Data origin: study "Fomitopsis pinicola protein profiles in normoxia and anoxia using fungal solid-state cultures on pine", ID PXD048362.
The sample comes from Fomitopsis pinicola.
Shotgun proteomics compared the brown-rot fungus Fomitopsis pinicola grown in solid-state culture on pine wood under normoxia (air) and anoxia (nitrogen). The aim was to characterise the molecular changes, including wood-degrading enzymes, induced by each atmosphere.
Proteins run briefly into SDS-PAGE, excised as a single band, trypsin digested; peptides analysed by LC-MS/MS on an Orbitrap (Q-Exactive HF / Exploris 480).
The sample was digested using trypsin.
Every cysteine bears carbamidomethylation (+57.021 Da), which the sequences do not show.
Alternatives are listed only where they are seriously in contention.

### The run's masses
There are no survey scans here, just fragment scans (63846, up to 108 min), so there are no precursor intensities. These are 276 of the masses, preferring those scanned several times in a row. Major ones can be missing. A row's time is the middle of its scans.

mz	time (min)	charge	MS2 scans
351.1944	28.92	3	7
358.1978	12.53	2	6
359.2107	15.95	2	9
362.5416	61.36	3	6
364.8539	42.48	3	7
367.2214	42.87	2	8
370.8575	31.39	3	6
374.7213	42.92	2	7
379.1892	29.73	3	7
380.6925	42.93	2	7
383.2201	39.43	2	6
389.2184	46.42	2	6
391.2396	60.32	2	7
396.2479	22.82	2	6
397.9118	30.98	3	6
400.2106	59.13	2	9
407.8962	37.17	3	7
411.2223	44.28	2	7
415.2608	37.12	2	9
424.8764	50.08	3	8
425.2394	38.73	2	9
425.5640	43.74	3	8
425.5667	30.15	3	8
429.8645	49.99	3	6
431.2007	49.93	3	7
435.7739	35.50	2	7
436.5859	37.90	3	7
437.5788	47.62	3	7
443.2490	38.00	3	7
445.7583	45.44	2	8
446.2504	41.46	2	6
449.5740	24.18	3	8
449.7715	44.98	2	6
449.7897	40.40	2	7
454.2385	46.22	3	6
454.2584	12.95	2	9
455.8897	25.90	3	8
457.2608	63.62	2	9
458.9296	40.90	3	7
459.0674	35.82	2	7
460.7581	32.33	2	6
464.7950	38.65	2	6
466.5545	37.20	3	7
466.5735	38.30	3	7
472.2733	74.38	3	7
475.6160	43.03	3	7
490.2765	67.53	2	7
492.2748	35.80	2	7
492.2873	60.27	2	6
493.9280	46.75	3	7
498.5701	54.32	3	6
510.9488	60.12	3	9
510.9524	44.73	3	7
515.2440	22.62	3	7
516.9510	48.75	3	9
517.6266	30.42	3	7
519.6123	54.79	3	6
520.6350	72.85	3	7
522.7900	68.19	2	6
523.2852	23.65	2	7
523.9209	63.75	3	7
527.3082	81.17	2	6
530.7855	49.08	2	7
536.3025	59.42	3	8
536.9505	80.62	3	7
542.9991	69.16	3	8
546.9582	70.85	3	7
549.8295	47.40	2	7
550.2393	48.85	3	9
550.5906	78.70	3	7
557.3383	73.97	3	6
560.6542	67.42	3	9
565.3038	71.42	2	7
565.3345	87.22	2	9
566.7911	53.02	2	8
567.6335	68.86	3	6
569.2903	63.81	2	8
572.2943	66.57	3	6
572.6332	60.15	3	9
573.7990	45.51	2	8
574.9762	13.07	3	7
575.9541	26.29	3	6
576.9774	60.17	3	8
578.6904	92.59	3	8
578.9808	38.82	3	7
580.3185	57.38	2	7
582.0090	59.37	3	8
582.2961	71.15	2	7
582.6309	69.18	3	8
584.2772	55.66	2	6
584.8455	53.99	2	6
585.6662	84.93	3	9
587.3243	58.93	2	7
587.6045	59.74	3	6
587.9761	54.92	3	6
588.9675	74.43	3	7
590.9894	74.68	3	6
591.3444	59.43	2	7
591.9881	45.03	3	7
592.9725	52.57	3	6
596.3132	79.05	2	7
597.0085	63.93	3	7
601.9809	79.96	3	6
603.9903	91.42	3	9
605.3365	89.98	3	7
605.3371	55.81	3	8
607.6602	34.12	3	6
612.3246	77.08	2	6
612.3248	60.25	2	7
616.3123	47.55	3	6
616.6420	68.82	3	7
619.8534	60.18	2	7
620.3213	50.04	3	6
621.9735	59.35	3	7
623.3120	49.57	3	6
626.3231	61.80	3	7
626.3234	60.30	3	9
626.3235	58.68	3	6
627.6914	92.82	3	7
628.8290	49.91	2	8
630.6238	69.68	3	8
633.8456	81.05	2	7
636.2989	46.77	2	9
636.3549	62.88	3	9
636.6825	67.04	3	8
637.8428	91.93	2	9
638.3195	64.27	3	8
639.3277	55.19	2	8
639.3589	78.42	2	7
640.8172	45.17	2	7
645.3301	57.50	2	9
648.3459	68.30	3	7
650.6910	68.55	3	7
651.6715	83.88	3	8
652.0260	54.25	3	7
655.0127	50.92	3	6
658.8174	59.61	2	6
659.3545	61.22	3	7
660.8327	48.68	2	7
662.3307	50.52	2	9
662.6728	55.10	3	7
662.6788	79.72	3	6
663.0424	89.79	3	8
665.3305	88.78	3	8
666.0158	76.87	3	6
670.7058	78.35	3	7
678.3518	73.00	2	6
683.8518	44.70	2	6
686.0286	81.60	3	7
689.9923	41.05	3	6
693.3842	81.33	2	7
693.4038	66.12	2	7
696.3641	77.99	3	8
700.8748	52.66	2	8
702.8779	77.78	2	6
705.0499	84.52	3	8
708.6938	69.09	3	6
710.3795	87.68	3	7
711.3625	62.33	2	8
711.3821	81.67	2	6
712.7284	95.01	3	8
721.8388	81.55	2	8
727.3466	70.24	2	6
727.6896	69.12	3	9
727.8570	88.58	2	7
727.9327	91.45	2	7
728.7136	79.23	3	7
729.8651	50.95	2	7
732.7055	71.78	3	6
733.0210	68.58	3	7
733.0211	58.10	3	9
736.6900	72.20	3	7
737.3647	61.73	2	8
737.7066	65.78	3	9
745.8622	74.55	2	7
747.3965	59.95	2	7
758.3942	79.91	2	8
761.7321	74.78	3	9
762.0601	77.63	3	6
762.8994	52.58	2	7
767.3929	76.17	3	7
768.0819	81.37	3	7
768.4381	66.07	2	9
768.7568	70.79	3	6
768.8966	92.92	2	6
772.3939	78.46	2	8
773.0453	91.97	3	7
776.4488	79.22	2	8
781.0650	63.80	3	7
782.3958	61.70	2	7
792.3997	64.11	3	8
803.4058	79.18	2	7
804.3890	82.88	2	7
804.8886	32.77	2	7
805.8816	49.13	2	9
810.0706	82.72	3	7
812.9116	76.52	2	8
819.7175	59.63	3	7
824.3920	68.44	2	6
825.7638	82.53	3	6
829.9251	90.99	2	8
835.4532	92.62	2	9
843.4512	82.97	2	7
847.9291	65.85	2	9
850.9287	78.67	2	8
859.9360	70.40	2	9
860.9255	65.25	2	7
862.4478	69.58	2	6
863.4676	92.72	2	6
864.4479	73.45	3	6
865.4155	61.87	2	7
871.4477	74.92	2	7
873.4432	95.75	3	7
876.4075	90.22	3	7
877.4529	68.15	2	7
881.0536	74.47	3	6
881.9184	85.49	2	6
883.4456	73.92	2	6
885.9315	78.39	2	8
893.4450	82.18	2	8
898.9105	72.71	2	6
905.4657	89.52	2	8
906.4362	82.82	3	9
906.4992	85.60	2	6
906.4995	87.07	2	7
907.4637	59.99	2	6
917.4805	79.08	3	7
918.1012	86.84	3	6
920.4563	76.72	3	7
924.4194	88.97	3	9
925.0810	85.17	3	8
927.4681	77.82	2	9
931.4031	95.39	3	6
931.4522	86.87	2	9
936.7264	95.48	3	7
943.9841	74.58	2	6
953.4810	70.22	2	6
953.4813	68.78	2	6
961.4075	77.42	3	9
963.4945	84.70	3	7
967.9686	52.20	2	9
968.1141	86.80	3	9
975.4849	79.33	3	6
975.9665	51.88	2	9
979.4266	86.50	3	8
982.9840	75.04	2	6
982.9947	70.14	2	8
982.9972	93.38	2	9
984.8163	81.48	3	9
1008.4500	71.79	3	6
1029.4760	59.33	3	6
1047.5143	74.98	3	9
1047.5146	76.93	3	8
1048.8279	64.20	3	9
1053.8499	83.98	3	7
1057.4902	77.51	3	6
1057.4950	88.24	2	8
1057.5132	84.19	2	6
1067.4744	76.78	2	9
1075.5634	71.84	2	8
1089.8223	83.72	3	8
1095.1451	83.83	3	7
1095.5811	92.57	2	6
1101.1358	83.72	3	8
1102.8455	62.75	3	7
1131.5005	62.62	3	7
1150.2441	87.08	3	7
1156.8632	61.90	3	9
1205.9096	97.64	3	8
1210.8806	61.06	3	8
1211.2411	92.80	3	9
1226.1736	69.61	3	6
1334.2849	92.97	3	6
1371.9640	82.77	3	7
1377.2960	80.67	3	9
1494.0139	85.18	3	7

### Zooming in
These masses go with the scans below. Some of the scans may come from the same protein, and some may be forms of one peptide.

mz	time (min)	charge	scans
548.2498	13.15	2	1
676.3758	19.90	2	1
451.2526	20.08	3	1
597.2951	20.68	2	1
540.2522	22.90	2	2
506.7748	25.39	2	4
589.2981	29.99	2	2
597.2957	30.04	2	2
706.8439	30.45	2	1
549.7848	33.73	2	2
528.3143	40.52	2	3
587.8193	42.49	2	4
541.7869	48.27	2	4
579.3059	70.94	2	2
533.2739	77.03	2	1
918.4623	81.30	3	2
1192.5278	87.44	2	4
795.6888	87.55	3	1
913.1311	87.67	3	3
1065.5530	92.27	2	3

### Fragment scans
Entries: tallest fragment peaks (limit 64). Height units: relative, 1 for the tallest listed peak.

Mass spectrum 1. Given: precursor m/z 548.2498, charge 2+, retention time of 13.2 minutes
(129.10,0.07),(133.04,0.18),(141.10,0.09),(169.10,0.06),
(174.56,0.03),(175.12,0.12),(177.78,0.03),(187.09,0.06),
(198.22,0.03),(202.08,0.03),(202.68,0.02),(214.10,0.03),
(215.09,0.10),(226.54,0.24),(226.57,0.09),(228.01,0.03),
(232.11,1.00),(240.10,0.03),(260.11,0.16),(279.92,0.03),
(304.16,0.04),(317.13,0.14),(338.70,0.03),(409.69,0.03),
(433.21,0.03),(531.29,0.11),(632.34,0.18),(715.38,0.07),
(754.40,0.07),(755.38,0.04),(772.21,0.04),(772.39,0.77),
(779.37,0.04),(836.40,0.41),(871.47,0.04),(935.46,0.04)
Annotation: y1 at 175.12; y2 at 304.16; y5 at 531.29; y6 at 632.34; y7 at 779.37; y8 at 836.40; y9 at 935.46; b2 at 260.11; b3 at 317.13; y7-CH4SO at 715.38; y8-CH4SO at 772.39; a1 at 133.04; a2 at 232.11
Candidate: CVGM[Oxidation]TGAVER [almost certain]
From: Probable beta-glucosidase G (FOMPIDRAFT_98148, S8DUK8, Fomitopsis schrenkii)

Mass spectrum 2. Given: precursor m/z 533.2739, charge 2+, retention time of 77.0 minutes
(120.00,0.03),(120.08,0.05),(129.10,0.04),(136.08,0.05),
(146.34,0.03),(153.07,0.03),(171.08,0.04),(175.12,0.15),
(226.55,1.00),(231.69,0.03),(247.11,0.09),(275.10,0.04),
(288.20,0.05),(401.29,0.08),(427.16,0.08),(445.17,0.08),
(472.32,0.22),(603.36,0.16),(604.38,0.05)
Annotation: y1 at 175.12; y2 at 288.20; y3 at 401.29; y4 at 472.32; y5 at 603.36; b2 at 275.10; b4-H2O at 445.17; a2 at 247.11; Y immonium at 136.08
Candidate: [Gln->pyro-Glu]-QYSTMALIR [almost certain]
From: Probable beta-glucosidase G (FOMPIDRAFT_98148, S8DUK8, Fomitopsis schrenkii)

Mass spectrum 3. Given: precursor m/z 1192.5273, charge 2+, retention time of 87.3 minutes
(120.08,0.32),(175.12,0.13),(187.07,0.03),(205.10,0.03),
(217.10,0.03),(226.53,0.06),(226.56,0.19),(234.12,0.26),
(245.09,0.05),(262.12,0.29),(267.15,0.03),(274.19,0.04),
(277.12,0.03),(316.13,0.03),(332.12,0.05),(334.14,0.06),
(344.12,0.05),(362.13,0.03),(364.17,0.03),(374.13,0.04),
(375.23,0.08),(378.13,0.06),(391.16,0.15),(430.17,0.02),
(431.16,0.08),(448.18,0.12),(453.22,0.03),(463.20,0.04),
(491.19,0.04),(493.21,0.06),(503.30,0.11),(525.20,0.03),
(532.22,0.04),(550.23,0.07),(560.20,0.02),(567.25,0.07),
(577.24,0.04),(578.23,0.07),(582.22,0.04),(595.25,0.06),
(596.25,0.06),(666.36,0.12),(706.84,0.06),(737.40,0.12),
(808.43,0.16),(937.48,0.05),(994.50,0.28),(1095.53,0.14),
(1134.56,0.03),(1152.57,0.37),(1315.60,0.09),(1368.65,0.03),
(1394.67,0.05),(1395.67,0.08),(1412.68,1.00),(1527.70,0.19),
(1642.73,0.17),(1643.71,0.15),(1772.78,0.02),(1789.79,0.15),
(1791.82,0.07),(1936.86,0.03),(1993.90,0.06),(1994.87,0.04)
Annotation: y1 at 175.12; y2 at 274.19; y3 at 375.23; y4 at 503.30; y5 at 666.36; y6 at 737.40; y7 at 808.43; y8 at 937.48; y9 at 994.50; y10 at 1095.53; y11 at 1152.57; y13 at 1412.68; y13(2+) at 706.84; y14 at 1527.70; y15 at 1642.73; y16 at 1789.79; y17 at 1936.86; y18 at 1993.90; b2 at 262.12; b3 at 391.16; b4 at 448.18; b5 at 595.25; y11-H2O at 1134.56; y13-H2O at 1394.67; y13-NH3 at 1395.67; y16-NH3 at 1772.78; b2-NH3 at 245.09; b3-NH3 at 374.13; b4-H2O at 430.17; b4-NH3 at 431.16; b5-H2O at 577.24; b5-NH3 at 578.23; a2 at 234.12; a5 at 567.25; int. EG at 187.07; int. GF at 205.10; int. FE at 277.12; int. FEG-H2O at 316.13; int. FEG at 334.14; int. FDD at 378.13; int. FFDD at 525.20; F immonium at 120.08
Candidate: NFEGFFDDPYGTGEAAYQTVR [almost certain]
From: Probable beta-glucosidase G (FOMPIDRAFT_98148, S8DUK8, Fomitopsis schrenkii)

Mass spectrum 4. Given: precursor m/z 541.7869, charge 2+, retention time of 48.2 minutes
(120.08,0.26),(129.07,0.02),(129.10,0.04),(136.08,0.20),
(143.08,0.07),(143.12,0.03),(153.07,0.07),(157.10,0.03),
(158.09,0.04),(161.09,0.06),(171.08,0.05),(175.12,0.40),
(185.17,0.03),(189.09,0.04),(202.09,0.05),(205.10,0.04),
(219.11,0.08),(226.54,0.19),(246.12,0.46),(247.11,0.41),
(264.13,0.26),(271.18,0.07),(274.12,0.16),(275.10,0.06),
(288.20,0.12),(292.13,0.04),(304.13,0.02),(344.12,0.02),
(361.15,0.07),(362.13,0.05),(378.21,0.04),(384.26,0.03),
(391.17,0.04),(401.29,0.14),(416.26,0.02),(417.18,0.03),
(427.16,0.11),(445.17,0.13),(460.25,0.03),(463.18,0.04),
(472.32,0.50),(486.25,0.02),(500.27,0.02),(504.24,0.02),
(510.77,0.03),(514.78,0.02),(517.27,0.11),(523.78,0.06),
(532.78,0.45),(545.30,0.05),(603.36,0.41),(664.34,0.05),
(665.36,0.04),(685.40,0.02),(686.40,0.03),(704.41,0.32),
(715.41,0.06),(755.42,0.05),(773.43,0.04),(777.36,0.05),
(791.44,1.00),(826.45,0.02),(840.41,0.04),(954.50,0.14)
Relative to scan 2, this peptide measures about 17.03 Da heavier. Shared peaks include scan 2's y1, y2, y3, y4 and y5. Moved by the same mass: scan 2's b2 to 292.13.
Annotation: y1 at 175.12; y2 at 288.20; y3 at 401.29; y4 at 472.32; y5 at 603.36; y6 at 704.41; y7 at 791.44; y8 at 954.50; b2 at 292.13; y1-NH3 at 158.09; y2-NH3 at 271.18; y3-NH3 at 384.26; y6-H2O at 686.40; y7-H2O at 773.43; b2-H2O at 274.12; b2-NH3 at 275.10; b3-H2O at 361.15; b3-NH3 at 362.13; b4-NH3 at 463.18; b7-H2O at 777.36; a2 at 264.13; precursor-H2O(2+) at 532.78; int. ST-CO at 161.09; int. ST-H2O at 171.08; int. ST at 189.09; int. TMA at 304.13; int. STMA at 391.17; Y immonium at 136.08
Candidate: QYSTMALIR [almost certain]
From: Probable beta-glucosidase G (FOMPIDRAFT_98148, S8DUK8, Fomitopsis schrenkii)
Further peaks fit a co-eluting peptide: LKEEVIAQGIELQR (3+, m/z 542.65): y3 at 416.26; b4 at 500.27; y4 at 545.30; y6 at 715.41

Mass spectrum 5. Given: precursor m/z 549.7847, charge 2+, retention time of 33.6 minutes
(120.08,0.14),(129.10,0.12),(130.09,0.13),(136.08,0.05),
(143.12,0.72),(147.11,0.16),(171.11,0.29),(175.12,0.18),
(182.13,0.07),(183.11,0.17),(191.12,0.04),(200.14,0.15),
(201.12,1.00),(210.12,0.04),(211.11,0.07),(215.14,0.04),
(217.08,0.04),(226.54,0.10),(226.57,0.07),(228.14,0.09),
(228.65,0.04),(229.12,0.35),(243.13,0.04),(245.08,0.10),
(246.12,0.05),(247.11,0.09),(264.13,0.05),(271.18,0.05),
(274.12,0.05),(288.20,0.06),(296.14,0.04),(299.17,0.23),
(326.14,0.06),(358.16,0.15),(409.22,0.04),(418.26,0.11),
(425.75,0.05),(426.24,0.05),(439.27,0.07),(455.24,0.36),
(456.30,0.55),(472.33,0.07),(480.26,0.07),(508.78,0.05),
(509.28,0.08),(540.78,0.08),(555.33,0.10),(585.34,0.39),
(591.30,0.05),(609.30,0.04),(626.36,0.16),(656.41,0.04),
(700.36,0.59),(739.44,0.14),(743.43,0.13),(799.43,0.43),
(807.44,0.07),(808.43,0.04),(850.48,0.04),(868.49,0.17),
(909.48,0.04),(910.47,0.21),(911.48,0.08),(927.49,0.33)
Against scan 4, this peptide measures about 16.00 Da heavier. Recurring here: that scan's y1, y2 and y4. Shifted by that mass: scan 4's y7 to 807.44.
Annotation: y1 at 175.12; y2 at 288.20; y4 at 472.33; y7 at 807.44; y2-NH3 at 271.18; y6-CH4SO at 656.41; b2-H2O at 274.12; a2 at 264.13; precursor-H2O(2+) at 540.78; Y immonium at 136.08
Candidate: QYSTM[Oxidation]ALIR [highly likely]
From: Probable beta-glucosidase G (FOMPIDRAFT_98148, S8DUK8, Fomitopsis schrenkii)
Further peaks fit a co-eluting peptide: DLELAHSAIK (2+, m/z 548.80): y1 at 147.11; b2 at 229.12; b3 at 358.16; y4 at 418.26; y5 at 555.33; y6 at 626.36; y7 at 739.44; y8 at 868.49

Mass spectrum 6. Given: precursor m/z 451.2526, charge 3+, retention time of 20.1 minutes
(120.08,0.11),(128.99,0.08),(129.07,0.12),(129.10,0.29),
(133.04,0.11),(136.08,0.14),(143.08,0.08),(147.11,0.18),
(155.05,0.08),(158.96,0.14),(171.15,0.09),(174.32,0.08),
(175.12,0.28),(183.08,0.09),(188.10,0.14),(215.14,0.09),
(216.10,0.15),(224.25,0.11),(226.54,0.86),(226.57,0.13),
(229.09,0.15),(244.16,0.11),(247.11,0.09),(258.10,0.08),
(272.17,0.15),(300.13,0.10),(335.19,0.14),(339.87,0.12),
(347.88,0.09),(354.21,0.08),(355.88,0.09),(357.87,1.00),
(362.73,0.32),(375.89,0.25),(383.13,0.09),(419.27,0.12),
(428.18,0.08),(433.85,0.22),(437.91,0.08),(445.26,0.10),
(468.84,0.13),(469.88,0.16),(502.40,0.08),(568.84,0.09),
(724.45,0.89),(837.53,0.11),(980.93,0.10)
Annotation: y1 at 147.11; y2 at 244.16; y6 at 724.45; y6(2+) at 362.73; y7 at 837.53; y7(2+) at 419.27; y10(2+) at 568.84; b2 at 216.10; y1-H2O at 129.10; y6-NH3(2+) at 354.21; a2 at 188.10; precursor-H2O(3+) at 445.26; int. NNA at 300.13
Candidate: NTNNALPLRNPK [highly likely]
From: Probable beta-glucosidase G (FOMPIDRAFT_98148, S8DUK8, Fomitopsis schrenkii)

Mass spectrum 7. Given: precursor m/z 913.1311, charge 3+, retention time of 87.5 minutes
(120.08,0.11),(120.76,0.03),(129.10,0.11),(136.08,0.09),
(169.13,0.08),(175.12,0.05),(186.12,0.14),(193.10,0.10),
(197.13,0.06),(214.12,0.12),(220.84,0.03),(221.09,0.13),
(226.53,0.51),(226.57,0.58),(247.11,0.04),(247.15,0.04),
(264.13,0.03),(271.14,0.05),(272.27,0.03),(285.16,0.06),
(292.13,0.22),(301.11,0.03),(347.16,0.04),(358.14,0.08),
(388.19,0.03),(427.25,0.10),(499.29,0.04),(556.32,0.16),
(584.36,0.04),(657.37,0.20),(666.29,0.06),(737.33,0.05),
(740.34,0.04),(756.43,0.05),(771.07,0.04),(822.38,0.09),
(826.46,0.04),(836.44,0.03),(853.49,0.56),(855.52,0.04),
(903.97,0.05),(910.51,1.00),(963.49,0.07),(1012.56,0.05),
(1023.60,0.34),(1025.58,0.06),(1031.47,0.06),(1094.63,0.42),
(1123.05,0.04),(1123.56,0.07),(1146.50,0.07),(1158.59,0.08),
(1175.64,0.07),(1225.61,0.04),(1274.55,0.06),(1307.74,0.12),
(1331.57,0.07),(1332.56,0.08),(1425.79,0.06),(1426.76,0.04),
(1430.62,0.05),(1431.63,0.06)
Annotation: y1 at 175.12; y5 at 499.29; y6 at 556.32; y7 at 657.37; y8 at 756.43; y9 at 853.49; y9(2+) at 427.25; y10 at 910.51; y11 at 1023.60; y12 at 1094.63; y14 at 1307.74; b2 at 221.09; b3 at 292.13; b7 at 737.33; b9 at 1031.47; b10 at 1146.50; b11 at 1274.55; b12 at 1331.57; b12(2+) at 666.29; b13 at 1430.62; b15(2+) at 822.38; a2 at 193.10; a3 at 264.13; int. PV-CO at 169.13; int. GK at 186.12; int. PV at 197.13; int. VN at 214.12; int. QGV at 285.16; F immonium at 120.08; Y immonium at 136.08; b13 iso1 at 1431.63
Candidate: GYAMGKEFFDQGVNVALGPVTGGPLGR [almost certain]
From: Probable beta-glucosidase G (FOMPIDRAFT_98148, S8DUK8, Fomitopsis schrenkii)

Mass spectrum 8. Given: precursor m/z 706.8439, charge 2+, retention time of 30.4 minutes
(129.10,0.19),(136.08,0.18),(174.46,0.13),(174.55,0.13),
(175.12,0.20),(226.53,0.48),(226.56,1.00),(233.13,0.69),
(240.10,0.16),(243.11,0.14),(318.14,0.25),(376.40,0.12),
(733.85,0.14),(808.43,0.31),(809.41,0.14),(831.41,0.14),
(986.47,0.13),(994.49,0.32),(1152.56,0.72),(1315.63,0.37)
Against scan 3, this peptide measures about 971.37 Da lighter. The peaks in common include that scan's y1, y7, y9 and y11.
Annotation: y1 at 175.12; y7 at 808.43; y9 at 994.49; y11 at 1152.56; y12 at 1315.63; b3 at 318.14; b2-H2O at 243.11; a2 at 233.13; Y immonium at 136.08
Candidate: PYGTGEAAYQTVR [almost certain]
From: Probable beta-glucosidase G (FOMPIDRAFT_98148, S8DUK8, Fomitopsis schrenkii)

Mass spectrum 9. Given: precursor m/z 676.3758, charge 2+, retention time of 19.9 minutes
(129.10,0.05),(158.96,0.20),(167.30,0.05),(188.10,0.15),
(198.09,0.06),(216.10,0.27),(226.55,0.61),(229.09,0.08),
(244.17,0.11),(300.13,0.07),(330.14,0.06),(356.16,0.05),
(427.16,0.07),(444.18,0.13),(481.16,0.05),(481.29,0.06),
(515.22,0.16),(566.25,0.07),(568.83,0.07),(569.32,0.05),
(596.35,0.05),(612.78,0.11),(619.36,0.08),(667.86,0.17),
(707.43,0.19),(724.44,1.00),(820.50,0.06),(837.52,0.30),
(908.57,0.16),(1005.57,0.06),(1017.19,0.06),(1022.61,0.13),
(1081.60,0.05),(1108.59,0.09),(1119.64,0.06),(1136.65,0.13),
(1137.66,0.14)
The same neutral mass as scan 6, in a different charge state and at about the same time. The peaks in common include scan 6's b2, y2, y6, y7 and y10(2+).
Annotation: y2 at 244.17; y6 at 724.44; y7 at 837.52; y8 at 908.57; y9 at 1022.61; y10 at 1136.65; y10(2+) at 568.83; y11(2+) at 619.36; b2 at 216.10; b3 at 330.14; b4 at 444.18; b5 at 515.22; b10 at 1108.59; y1-H2O at 129.10; y6-NH3 at 707.43; y7-NH3 at 820.50; y9-NH3 at 1005.57; y10-NH3 at 1119.64; b2-H2O at 198.09; b4-NH3 at 427.16; a2 at 188.10; precursor-NH3(2+) at 667.86; int. NN at 229.09; int. NNA at 300.13; int. PLRN at 481.29; y10 iso1 at 1137.66
Candidate: NTNNALPLRNPK [almost certain]
From: Probable beta-glucosidase G (FOMPIDRAFT_98148, S8DUK8, Fomitopsis schrenkii)

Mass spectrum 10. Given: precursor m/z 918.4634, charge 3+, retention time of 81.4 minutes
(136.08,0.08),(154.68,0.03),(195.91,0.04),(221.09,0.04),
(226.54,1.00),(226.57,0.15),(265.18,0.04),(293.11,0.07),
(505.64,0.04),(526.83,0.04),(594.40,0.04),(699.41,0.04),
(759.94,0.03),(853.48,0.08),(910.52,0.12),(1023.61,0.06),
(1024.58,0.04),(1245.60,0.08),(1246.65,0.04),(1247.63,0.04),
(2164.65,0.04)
Compared with scan 7, the neutral mass is about 16.00 Da heavier. The peaks in common include that scan's b2, y9, y10 and y11.
Annotation: y9 at 853.48; y10 at 910.52; y11 at 1023.61; b2 at 221.09; Y immonium at 136.08
Candidate: GYAM[Oxidation]GKEFFDQGVNVALGPVTGGPLGR [about even]
From: Probable beta-glucosidase G (FOMPIDRAFT_98148, S8DUK8, Fomitopsis schrenkii), if the peptide is right

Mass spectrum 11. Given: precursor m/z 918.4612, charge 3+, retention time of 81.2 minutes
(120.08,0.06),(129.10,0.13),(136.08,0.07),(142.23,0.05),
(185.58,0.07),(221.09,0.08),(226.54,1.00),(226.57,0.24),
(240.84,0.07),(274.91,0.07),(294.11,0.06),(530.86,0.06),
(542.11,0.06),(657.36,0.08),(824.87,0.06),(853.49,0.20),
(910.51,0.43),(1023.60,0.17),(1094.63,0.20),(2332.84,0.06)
Compared with scan 7, the neutral mass is about 15.99 Da heavier. The peaks in common include scan 7's b2, y7, y9, y10, y11 and y12.
Annotation: y7 at 657.36; y9 at 853.49; y10 at 910.51; y11 at 1023.60; y12 at 1094.63; b2 at 221.09; F immonium at 120.08; Y immonium at 136.08
Candidate: GYAM[Oxidation]GKEFFDQGVNVALGPVTGGPLGR [about even]
From: Probable beta-glucosidase G (FOMPIDRAFT_98148, S8DUK8, Fomitopsis schrenkii), if the peptide is right

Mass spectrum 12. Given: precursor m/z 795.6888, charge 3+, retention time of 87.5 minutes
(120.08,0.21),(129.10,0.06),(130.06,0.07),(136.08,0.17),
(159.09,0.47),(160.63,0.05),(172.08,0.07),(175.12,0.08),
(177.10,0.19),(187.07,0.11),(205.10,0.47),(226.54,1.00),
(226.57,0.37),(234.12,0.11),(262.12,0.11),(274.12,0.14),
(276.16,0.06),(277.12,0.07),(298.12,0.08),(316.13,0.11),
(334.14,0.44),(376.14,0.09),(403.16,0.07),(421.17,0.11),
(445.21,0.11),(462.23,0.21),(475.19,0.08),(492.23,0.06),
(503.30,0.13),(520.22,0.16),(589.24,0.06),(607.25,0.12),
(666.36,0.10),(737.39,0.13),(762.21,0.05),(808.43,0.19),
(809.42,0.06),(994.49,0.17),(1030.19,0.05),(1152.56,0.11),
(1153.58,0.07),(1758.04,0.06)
Annotation: y1 at 175.12; y4 at 503.30; y5 at 666.36; y6 at 737.39; y7 at 808.43; y9 at 994.49; y11 at 1152.56; b2 at 262.12; a2 at 234.12; int. FEG-H2O at 316.13; int. FEG at 334.14; F immonium at 120.08; Y immonium at 136.08
Candidate: NFEGFFDDPYGTGEAAYQTVR via the M+1 peak [highly likely]
From: Probable beta-glucosidase G (FOMPIDRAFT_98148, S8DUK8, Fomitopsis schrenkii)

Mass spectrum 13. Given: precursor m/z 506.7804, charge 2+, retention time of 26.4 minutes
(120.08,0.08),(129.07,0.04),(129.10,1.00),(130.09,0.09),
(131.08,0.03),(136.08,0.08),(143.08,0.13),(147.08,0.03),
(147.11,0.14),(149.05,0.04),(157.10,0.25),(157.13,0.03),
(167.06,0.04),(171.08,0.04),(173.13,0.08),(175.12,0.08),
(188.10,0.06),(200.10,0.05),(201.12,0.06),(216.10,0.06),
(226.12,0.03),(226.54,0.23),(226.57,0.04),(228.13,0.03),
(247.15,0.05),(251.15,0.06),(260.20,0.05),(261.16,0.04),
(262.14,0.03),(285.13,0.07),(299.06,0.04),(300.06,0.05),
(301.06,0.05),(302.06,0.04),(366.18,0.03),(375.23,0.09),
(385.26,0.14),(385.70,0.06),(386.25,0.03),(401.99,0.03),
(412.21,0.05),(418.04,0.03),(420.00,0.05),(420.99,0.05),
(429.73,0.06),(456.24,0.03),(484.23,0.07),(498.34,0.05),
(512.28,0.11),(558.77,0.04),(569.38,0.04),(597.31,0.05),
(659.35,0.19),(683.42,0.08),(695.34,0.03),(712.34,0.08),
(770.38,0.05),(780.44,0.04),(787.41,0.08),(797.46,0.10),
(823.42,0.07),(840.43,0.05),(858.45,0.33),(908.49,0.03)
Compared with scan 6, this peptide measures about 339.19 Da lighter. The peaks in common include that scan's b2. Moved by the same mass: scan 6's y6 to 385.26 (y3 here), y7 to 498.34 (y4 here).
Annotation: y1 at 175.12; y3 at 385.26; y4 at 498.34; y5 at 569.38; y6 at 683.42; y7 at 797.46; b2 at 216.10; y7-NH3 at 780.44; a2 at 188.10
Candidate: NTNNALPLR [highly likely]
From: Probable beta-glucosidase G (FOMPIDRAFT_98148, S8DUK8, Fomitopsis schrenkii)
Further peaks fit a co-eluting peptide: GVAQFHLDK (2+, m/z 507.77): y1 at 147.11; b2 at 157.10; b3 at 228.13; y2 at 262.14; y3 at 375.23; y4 at 512.28; y5 at 659.35; y6 at 787.41; y7 at 858.45

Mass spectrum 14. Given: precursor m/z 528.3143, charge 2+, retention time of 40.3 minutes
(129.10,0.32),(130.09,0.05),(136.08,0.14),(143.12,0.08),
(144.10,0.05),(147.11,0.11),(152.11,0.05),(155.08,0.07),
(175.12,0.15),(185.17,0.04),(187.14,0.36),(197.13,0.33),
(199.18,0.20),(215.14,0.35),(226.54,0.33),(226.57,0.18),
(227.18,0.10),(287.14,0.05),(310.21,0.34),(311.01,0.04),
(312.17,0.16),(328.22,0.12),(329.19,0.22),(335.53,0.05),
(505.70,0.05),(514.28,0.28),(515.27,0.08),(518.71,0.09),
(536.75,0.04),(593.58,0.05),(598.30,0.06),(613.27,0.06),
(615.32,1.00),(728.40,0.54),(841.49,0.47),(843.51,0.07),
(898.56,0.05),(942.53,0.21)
Annotation: y1 at 175.12; y3 at 329.19; y5 at 514.28; y6 at 615.32; y7 at 728.40; y8 at 841.49; y9 at 942.53; b2 at 215.14; b3 at 328.22; y3-NH3 at 312.17; b2-H2O at 197.13; b3-H2O at 310.21; a2 at 187.14; int. PG at 155.08; int. LI-CO at 199.18; int. LI at 227.18
Candidate: ITLITGQPGR [almost certain]
From: Probable beta-glucosidase G (FOMPIDRAFT_98148, S8DUK8, Fomitopsis schrenkii)

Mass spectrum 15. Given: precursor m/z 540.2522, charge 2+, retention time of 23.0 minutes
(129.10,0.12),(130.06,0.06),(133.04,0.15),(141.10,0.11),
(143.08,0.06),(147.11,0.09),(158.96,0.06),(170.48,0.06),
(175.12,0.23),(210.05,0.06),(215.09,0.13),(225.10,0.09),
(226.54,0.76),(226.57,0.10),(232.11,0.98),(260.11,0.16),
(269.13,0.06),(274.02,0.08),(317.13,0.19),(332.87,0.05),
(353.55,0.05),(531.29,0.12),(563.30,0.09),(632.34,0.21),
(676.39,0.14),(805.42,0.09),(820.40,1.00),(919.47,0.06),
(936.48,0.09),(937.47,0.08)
Against scan 1, this peptide measures about 16.00 Da lighter. Shared peaks include scan 1's b2, b3, y1, y5 and y6. Shifted by that mass: that scan's y8 to 820.40, y9 to 919.47.
Annotation: y1 at 175.12; y5 at 531.29; y6 at 632.34; y8 at 820.40; y9 at 919.47; b2 at 260.11; b3 at 317.13; a1 at 133.04; a2 at 232.11
Candidate: CVGMTGAVER [almost certain]
From: Probable beta-glucosidase G (FOMPIDRAFT_98148, S8DUK8, Fomitopsis schrenkii)

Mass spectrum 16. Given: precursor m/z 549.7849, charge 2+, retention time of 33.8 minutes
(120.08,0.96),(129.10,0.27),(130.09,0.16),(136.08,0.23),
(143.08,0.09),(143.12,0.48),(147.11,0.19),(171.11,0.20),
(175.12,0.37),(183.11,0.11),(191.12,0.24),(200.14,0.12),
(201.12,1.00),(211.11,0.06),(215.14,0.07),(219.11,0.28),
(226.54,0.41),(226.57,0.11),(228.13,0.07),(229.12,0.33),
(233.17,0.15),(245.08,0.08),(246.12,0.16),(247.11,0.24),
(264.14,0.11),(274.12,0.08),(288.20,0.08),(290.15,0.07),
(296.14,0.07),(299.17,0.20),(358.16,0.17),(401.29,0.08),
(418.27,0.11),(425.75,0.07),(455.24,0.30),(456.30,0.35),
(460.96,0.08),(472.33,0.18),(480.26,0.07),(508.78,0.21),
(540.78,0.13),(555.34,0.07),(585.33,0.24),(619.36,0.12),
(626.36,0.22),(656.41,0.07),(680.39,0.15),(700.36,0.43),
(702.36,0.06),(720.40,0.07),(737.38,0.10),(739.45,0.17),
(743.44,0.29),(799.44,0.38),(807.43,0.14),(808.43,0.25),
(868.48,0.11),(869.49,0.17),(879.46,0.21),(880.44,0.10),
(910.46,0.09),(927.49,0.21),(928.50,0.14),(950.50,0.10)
The same precursor as scan 5 and at about the same time. Recurring here: that scan's y1, y2, y4 and y7.
Annotation: y1 at 175.12; y2 at 288.20; y3 at 401.29; y4 at 472.33; y5 at 619.36; y7 at 807.43; y6-CH4SO at 656.41; y7-CH4SO at 743.44; b2-H2O at 274.12; a2 at 264.14; precursor-H2O(2+) at 540.78; Y immonium at 136.08
Candidate: QYSTM[Oxidation]ALIR [highly likely]
From: Probable beta-glucosidase G (FOMPIDRAFT_98148, S8DUK8, Fomitopsis schrenkii)
Further peaks fit a co-eluting peptide: DLELAHSAIK (2+, m/z 548.80): y1 at 147.11; b2 at 229.12; b3 at 358.16; y4 at 418.27; y7 at 739.45; y8 at 868.48; b9 at 950.50

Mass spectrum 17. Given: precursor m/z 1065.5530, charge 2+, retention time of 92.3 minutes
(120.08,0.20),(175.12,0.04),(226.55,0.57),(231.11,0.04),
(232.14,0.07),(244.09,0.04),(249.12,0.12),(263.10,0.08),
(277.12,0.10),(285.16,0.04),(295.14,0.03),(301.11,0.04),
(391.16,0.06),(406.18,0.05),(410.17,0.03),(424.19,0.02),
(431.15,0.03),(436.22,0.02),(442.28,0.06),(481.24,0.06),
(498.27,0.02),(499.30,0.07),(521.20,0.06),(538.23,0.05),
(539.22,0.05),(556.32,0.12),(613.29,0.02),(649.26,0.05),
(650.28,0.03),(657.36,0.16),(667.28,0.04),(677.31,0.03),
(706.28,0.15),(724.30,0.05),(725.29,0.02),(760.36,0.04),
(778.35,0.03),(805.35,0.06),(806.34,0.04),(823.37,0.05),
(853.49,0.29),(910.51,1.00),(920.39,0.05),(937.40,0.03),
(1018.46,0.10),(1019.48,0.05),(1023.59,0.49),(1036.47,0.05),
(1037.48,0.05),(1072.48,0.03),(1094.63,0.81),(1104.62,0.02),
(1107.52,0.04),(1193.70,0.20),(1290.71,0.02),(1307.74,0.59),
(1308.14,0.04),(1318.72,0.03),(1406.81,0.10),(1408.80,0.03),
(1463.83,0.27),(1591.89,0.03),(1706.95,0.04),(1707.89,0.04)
Relative to scan 7, this peptide measures about 607.28 Da lighter. The peaks in common include that scan's y5, y6, y7, y9, y10, y11, y12 and y14. Shifted by that mass: scan 7's b9 to 424.19 (b3 here), b10 to 539.22 (b4 here), b11 to 667.28 (b5 here), b12 to 724.30 (b6 here).
Annotation: y1 at 175.12; y2 at 232.14; y4 at 442.28; y5 at 499.30; y6 at 556.32; y7 at 657.36; y9 at 853.49; y10 at 910.51; y11 at 1023.59; y12 at 1094.63; y13 at 1193.70; y14 at 1307.74; y15 at 1406.81; y16 at 1463.83; y17 at 1591.89; b2 at 277.12; b3 at 424.19; b4 at 539.22; b5 at 667.28; b6 at 724.30; b7 at 823.37; b8 at 937.40; b9 at 1036.47; b10 at 1107.52; y14-NH3 at 1290.71; b3-H2O at 406.18; b4-H2O at 521.20; b5-H2O at 649.26; b6-H2O at 706.28; b7-H2O at 805.35; b7-NH3 at 806.34; b8-NH3 at 920.39; b9-H2O at 1018.46; a2 at 249.12; int. DQ at 244.09; int. FD at 263.10; int. QGV at 285.16; int. FF at 295.14; int. DQG at 301.11; int. FDQ at 391.16; int. FFD at 410.17; int. FFDQ at 538.23; F immonium at 120.08; b9 iso1 at 1037.48
Candidate: EFFDQGVNVALGPVTGGPLGR [almost certain]
From: Probable beta-glucosidase G (FOMPIDRAFT_98148, S8DUK8, Fomitopsis schrenkii)

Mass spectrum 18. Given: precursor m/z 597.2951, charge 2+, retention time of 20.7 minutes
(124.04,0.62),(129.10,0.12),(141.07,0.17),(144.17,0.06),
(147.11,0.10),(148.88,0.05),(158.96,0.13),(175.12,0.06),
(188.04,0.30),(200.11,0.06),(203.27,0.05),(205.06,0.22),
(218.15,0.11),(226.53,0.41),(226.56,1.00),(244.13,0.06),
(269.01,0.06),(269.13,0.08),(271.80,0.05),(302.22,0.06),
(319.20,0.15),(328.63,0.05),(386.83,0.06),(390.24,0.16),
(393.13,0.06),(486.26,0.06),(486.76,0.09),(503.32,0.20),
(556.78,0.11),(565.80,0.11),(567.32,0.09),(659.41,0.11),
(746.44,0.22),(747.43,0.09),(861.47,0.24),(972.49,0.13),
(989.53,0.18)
Annotation: y1 at 147.11; y2 at 218.15; y3 at 319.20; y4 at 390.24; y5 at 503.32; y7 at 659.41; y8 at 746.44; y9 at 861.47; y10 at 989.53; b2 at 205.06; y1-H2O at 129.10; y10-NH3 at 972.49; y10-H2O(2+) at 486.26; y10-NH3(2+) at 486.76; b2-CH4SO at 141.07; b3-CH4SO at 269.13; int. SGV at 244.13
Candidate: GM[Oxidation]QDSGVLATAK [almost certain]
From: Probable beta-glucosidase G (FOMPIDRAFT_98148, S8DUK8, Fomitopsis schrenkii)

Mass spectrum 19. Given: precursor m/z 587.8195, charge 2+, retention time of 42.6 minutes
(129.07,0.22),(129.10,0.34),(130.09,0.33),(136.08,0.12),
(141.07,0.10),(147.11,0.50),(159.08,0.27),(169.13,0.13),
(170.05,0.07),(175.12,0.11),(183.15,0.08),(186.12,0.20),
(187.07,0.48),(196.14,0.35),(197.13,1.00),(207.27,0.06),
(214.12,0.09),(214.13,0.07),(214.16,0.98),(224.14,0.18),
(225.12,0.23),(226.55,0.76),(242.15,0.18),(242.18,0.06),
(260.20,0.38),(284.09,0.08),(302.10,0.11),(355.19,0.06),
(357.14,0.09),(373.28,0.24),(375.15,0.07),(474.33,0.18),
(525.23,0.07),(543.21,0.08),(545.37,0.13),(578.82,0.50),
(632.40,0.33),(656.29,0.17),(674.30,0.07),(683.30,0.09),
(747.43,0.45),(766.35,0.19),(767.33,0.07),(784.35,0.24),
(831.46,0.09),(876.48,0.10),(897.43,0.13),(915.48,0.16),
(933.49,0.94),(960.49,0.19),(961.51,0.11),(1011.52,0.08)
Annotation: y1 at 147.11; y2 at 260.20; y3 at 373.28; y4 at 474.33; y5 at 545.37; y6 at 632.40; y7 at 747.43; y9 at 933.49; b2 at 242.15; y1-H2O at 129.10; y1-NH3 at 130.09; y2-H2O at 242.18; y9-H2O at 915.48; b2-H2O at 224.14; b2-NH3 at 225.12; b5-H2O at 525.23; b7-H2O at 683.30; b8-H2O at 784.35; b9-H2O at 897.43; a2 at 214.16; precursor-H2O(2+) at 578.82; int. SA-H2O at 141.07; int. SA at 159.08; int. GE at 187.07; int. GED-H2O at 284.09; int. GED at 302.10; int. DSAT at 375.15
Candidate: QIGEDSATLLK [almost certain]
From: Probable beta-glucosidase G (FOMPIDRAFT_98148, S8DUK8, Fomitopsis schrenkii)

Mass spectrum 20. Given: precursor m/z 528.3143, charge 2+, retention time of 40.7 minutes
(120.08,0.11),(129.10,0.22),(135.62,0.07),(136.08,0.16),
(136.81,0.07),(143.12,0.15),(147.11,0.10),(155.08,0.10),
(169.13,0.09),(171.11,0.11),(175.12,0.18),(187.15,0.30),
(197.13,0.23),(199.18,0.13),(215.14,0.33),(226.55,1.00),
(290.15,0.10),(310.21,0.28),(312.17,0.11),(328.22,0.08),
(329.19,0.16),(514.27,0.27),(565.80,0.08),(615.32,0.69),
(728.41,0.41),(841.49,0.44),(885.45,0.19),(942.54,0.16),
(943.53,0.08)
Same precursor as scan 14 and at about the same time. Recurring here: that scan's b3, y1, y3, y5, y6, y7, y8 and y9.
Annotation: y1 at 175.12; y3 at 329.19; y5 at 514.27; y6 at 615.32; y7 at 728.41; y8 at 841.49; y9 at 942.54; b2 at 215.14; b3 at 328.22; y3-NH3 at 312.17; b2-H2O at 197.13; b3-H2O at 310.21; a2 at 187.15; int. PG at 155.08
Candidate: ITLITGQPGR [almost certain]
From: Probable beta-glucosidase G (FOMPIDRAFT_98148, S8DUK8, Fomitopsis schrenkii)

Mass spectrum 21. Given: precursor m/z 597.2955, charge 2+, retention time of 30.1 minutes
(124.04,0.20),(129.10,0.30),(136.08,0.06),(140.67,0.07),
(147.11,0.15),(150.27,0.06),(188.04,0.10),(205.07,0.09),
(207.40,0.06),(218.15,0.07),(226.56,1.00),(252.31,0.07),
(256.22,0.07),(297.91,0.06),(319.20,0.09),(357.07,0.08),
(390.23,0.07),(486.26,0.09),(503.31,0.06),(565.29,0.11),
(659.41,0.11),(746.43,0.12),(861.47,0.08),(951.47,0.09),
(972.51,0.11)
The same precursor as scan 18, but 9 min later. Recurring here: that scan's y1, y2, y3, y4, y5, y7, y8 and y9.
Annotation: y1 at 147.11; y2 at 218.15; y3 at 319.20; y4 at 390.23; y5 at 503.31; y7 at 659.41; y8 at 746.43; y9 at 861.47; b2 at 205.07; y1-H2O at 129.10; y10-NH3 at 972.51; y10-H2O(2+) at 486.26; precursor-CH4SO(2+) at 565.29
Candidate: GM[Oxidation]QDSGVLATAK [almost certain]
From: Probable beta-glucosidase G (FOMPIDRAFT_98148, S8DUK8, Fomitopsis schrenkii)

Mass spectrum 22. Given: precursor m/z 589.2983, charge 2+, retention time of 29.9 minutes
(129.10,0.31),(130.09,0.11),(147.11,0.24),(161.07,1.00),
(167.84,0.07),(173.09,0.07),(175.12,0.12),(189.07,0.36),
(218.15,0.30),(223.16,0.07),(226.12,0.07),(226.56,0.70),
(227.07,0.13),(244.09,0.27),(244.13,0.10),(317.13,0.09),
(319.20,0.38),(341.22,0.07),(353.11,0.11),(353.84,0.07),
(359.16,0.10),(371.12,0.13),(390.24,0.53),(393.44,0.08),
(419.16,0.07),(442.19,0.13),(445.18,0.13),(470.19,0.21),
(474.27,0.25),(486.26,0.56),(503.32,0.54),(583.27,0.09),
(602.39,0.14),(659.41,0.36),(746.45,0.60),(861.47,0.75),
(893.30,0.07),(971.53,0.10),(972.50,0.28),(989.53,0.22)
Against scan 18, this peptide measures about 15.99 Da lighter. Recurring here: that scan's y2, y3, y4, y5, y7, y8, y9 and y10. Shifted by that mass: that scan's b2 to 189.07.
Annotation: y1 at 147.11; y2 at 218.15; y3 at 319.20; y4 at 390.24; y5 at 503.32; y6 at 602.39; y7 at 659.41; y8 at 746.45; y9 at 861.47; y10 at 989.53; b2 at 189.07; b3 at 317.13; y1-H2O at 129.10; y1-NH3 at 130.09; y10-H2O at 971.53; y10-NH3 at 972.50; y10-H2O(2+) at 486.26; a2 at 161.07; int. AT at 173.09; int. QD at 244.09; int. GVLA at 341.22; int. DSGV at 359.16
Candidate: GMQDSGVLATAK [almost certain]
From: Probable beta-glucosidase G (FOMPIDRAFT_98148, S8DUK8, Fomitopsis schrenkii)

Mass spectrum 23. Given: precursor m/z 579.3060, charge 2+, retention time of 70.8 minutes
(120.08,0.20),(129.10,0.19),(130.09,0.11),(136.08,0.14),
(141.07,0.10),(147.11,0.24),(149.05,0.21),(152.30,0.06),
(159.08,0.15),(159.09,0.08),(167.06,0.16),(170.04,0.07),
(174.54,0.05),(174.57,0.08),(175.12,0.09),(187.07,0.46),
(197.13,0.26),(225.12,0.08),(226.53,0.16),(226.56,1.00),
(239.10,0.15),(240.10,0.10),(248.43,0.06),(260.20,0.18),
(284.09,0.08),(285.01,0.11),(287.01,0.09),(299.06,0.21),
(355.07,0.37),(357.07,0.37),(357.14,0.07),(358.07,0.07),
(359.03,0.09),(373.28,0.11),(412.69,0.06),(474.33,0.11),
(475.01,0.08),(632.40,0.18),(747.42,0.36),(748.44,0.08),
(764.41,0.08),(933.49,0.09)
Relative to scan 19, this peptide measures about 17.03 Da lighter. Shared peaks include scan 19's y1, y2, y3, y4, y6, y7 and y9. Shifted by that mass: that scan's b2 to 225.12.
Annotation: y1 at 147.11; y2 at 260.20; y3 at 373.28; y4 at 474.33; y6 at 632.40; y7 at 747.42; y9 at 933.49; b2 at 225.12; y1-H2O at 129.10; y1-NH3 at 130.09; a2 at 197.13
Candidate: [Gln->pyro-Glu]-QIGEDSATLLK [almost certain]
From: Probable beta-glucosidase G (FOMPIDRAFT_98148, S8DUK8, Fomitopsis schrenkii)

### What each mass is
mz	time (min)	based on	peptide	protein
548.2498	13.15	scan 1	CVGM[Oxidation]TGAVER	Probable beta-glucosidase G (S8DUK8)
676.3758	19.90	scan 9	NTNNALPLRNPK	Probable beta-glucosidase G (S8DUK8)
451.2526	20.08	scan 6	NTNNALPLRNPK	Probable beta-glucosidase G (S8DUK8)
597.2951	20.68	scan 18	GM[Oxidation]QDSGVLATAK	Probable beta-glucosidase G (S8DUK8)
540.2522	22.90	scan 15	CVGMTGAVER	Probable beta-glucosidase G (S8DUK8)
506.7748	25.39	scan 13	NTNNALPLR	Probable beta-glucosidase G (S8DUK8)
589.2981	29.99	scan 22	GMQDSGVLATAK	Probable beta-glucosidase G (S8DUK8)
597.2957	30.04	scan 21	GM[Oxidation]QDSGVLATAK	Probable beta-glucosidase G (S8DUK8)
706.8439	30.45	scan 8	PYGTGEAAYQTVR	Probable beta-glucosidase G (S8DUK8)
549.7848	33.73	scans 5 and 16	QYSTM[Oxidation]ALIR	Probable beta-glucosidase G (S8DUK8)
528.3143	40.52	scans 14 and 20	ITLITGQPGR	Probable beta-glucosidase G (S8DUK8)
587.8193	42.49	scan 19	QIGEDSATLLK	Probable beta-glucosidase G (S8DUK8)
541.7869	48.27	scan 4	QYSTMALIR	Probable beta-glucosidase G (S8DUK8)
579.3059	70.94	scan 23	[Gln->pyro-Glu]-QIGEDSATLLK	Probable beta-glucosidase G (S8DUK8)
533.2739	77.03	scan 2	[Gln->pyro-Glu]-QYSTMALIR	Probable beta-glucosidase G (S8DUK8)
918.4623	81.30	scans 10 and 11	GYAM[Oxidation]GKEFFDQGVNVALGPVTGGPLGR (uncertain)	Probable beta-glucosidase G (S8DUK8), if the peptide is right
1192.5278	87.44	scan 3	NFEGFFDDPYGTGEAAYQTVR	Probable beta-glucosidase G (S8DUK8)
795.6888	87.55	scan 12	NFEGFFDDPYGTGEAAYQTVR via the M+1 peak	Probable beta-glucosidase G (S8DUK8)
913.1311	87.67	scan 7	GYAMGKEFFDQGVNVALGPVTGGPLGR	Probable beta-glucosidase G (S8DUK8)
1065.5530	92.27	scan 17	EFFDQGVNVALGPVTGGPLGR	Probable beta-glucosidase G (S8DUK8)

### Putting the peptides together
- Scans 1, 2, 3, 4, 5, 6, 7, 8, 9, 12, 13, 14, 15, 16, 17, 18, 19, 20, 21, 22 and 23: 11 peptides of Probable beta-glucosidase G (FOMPIDRAFT_98148, S8DUK8, Fomitopsis schrenkii). These scans cover residues 71-90, 133-159, 166-198 and 388-419 of its 798 residues. Scans 10 and 11 may belong here too.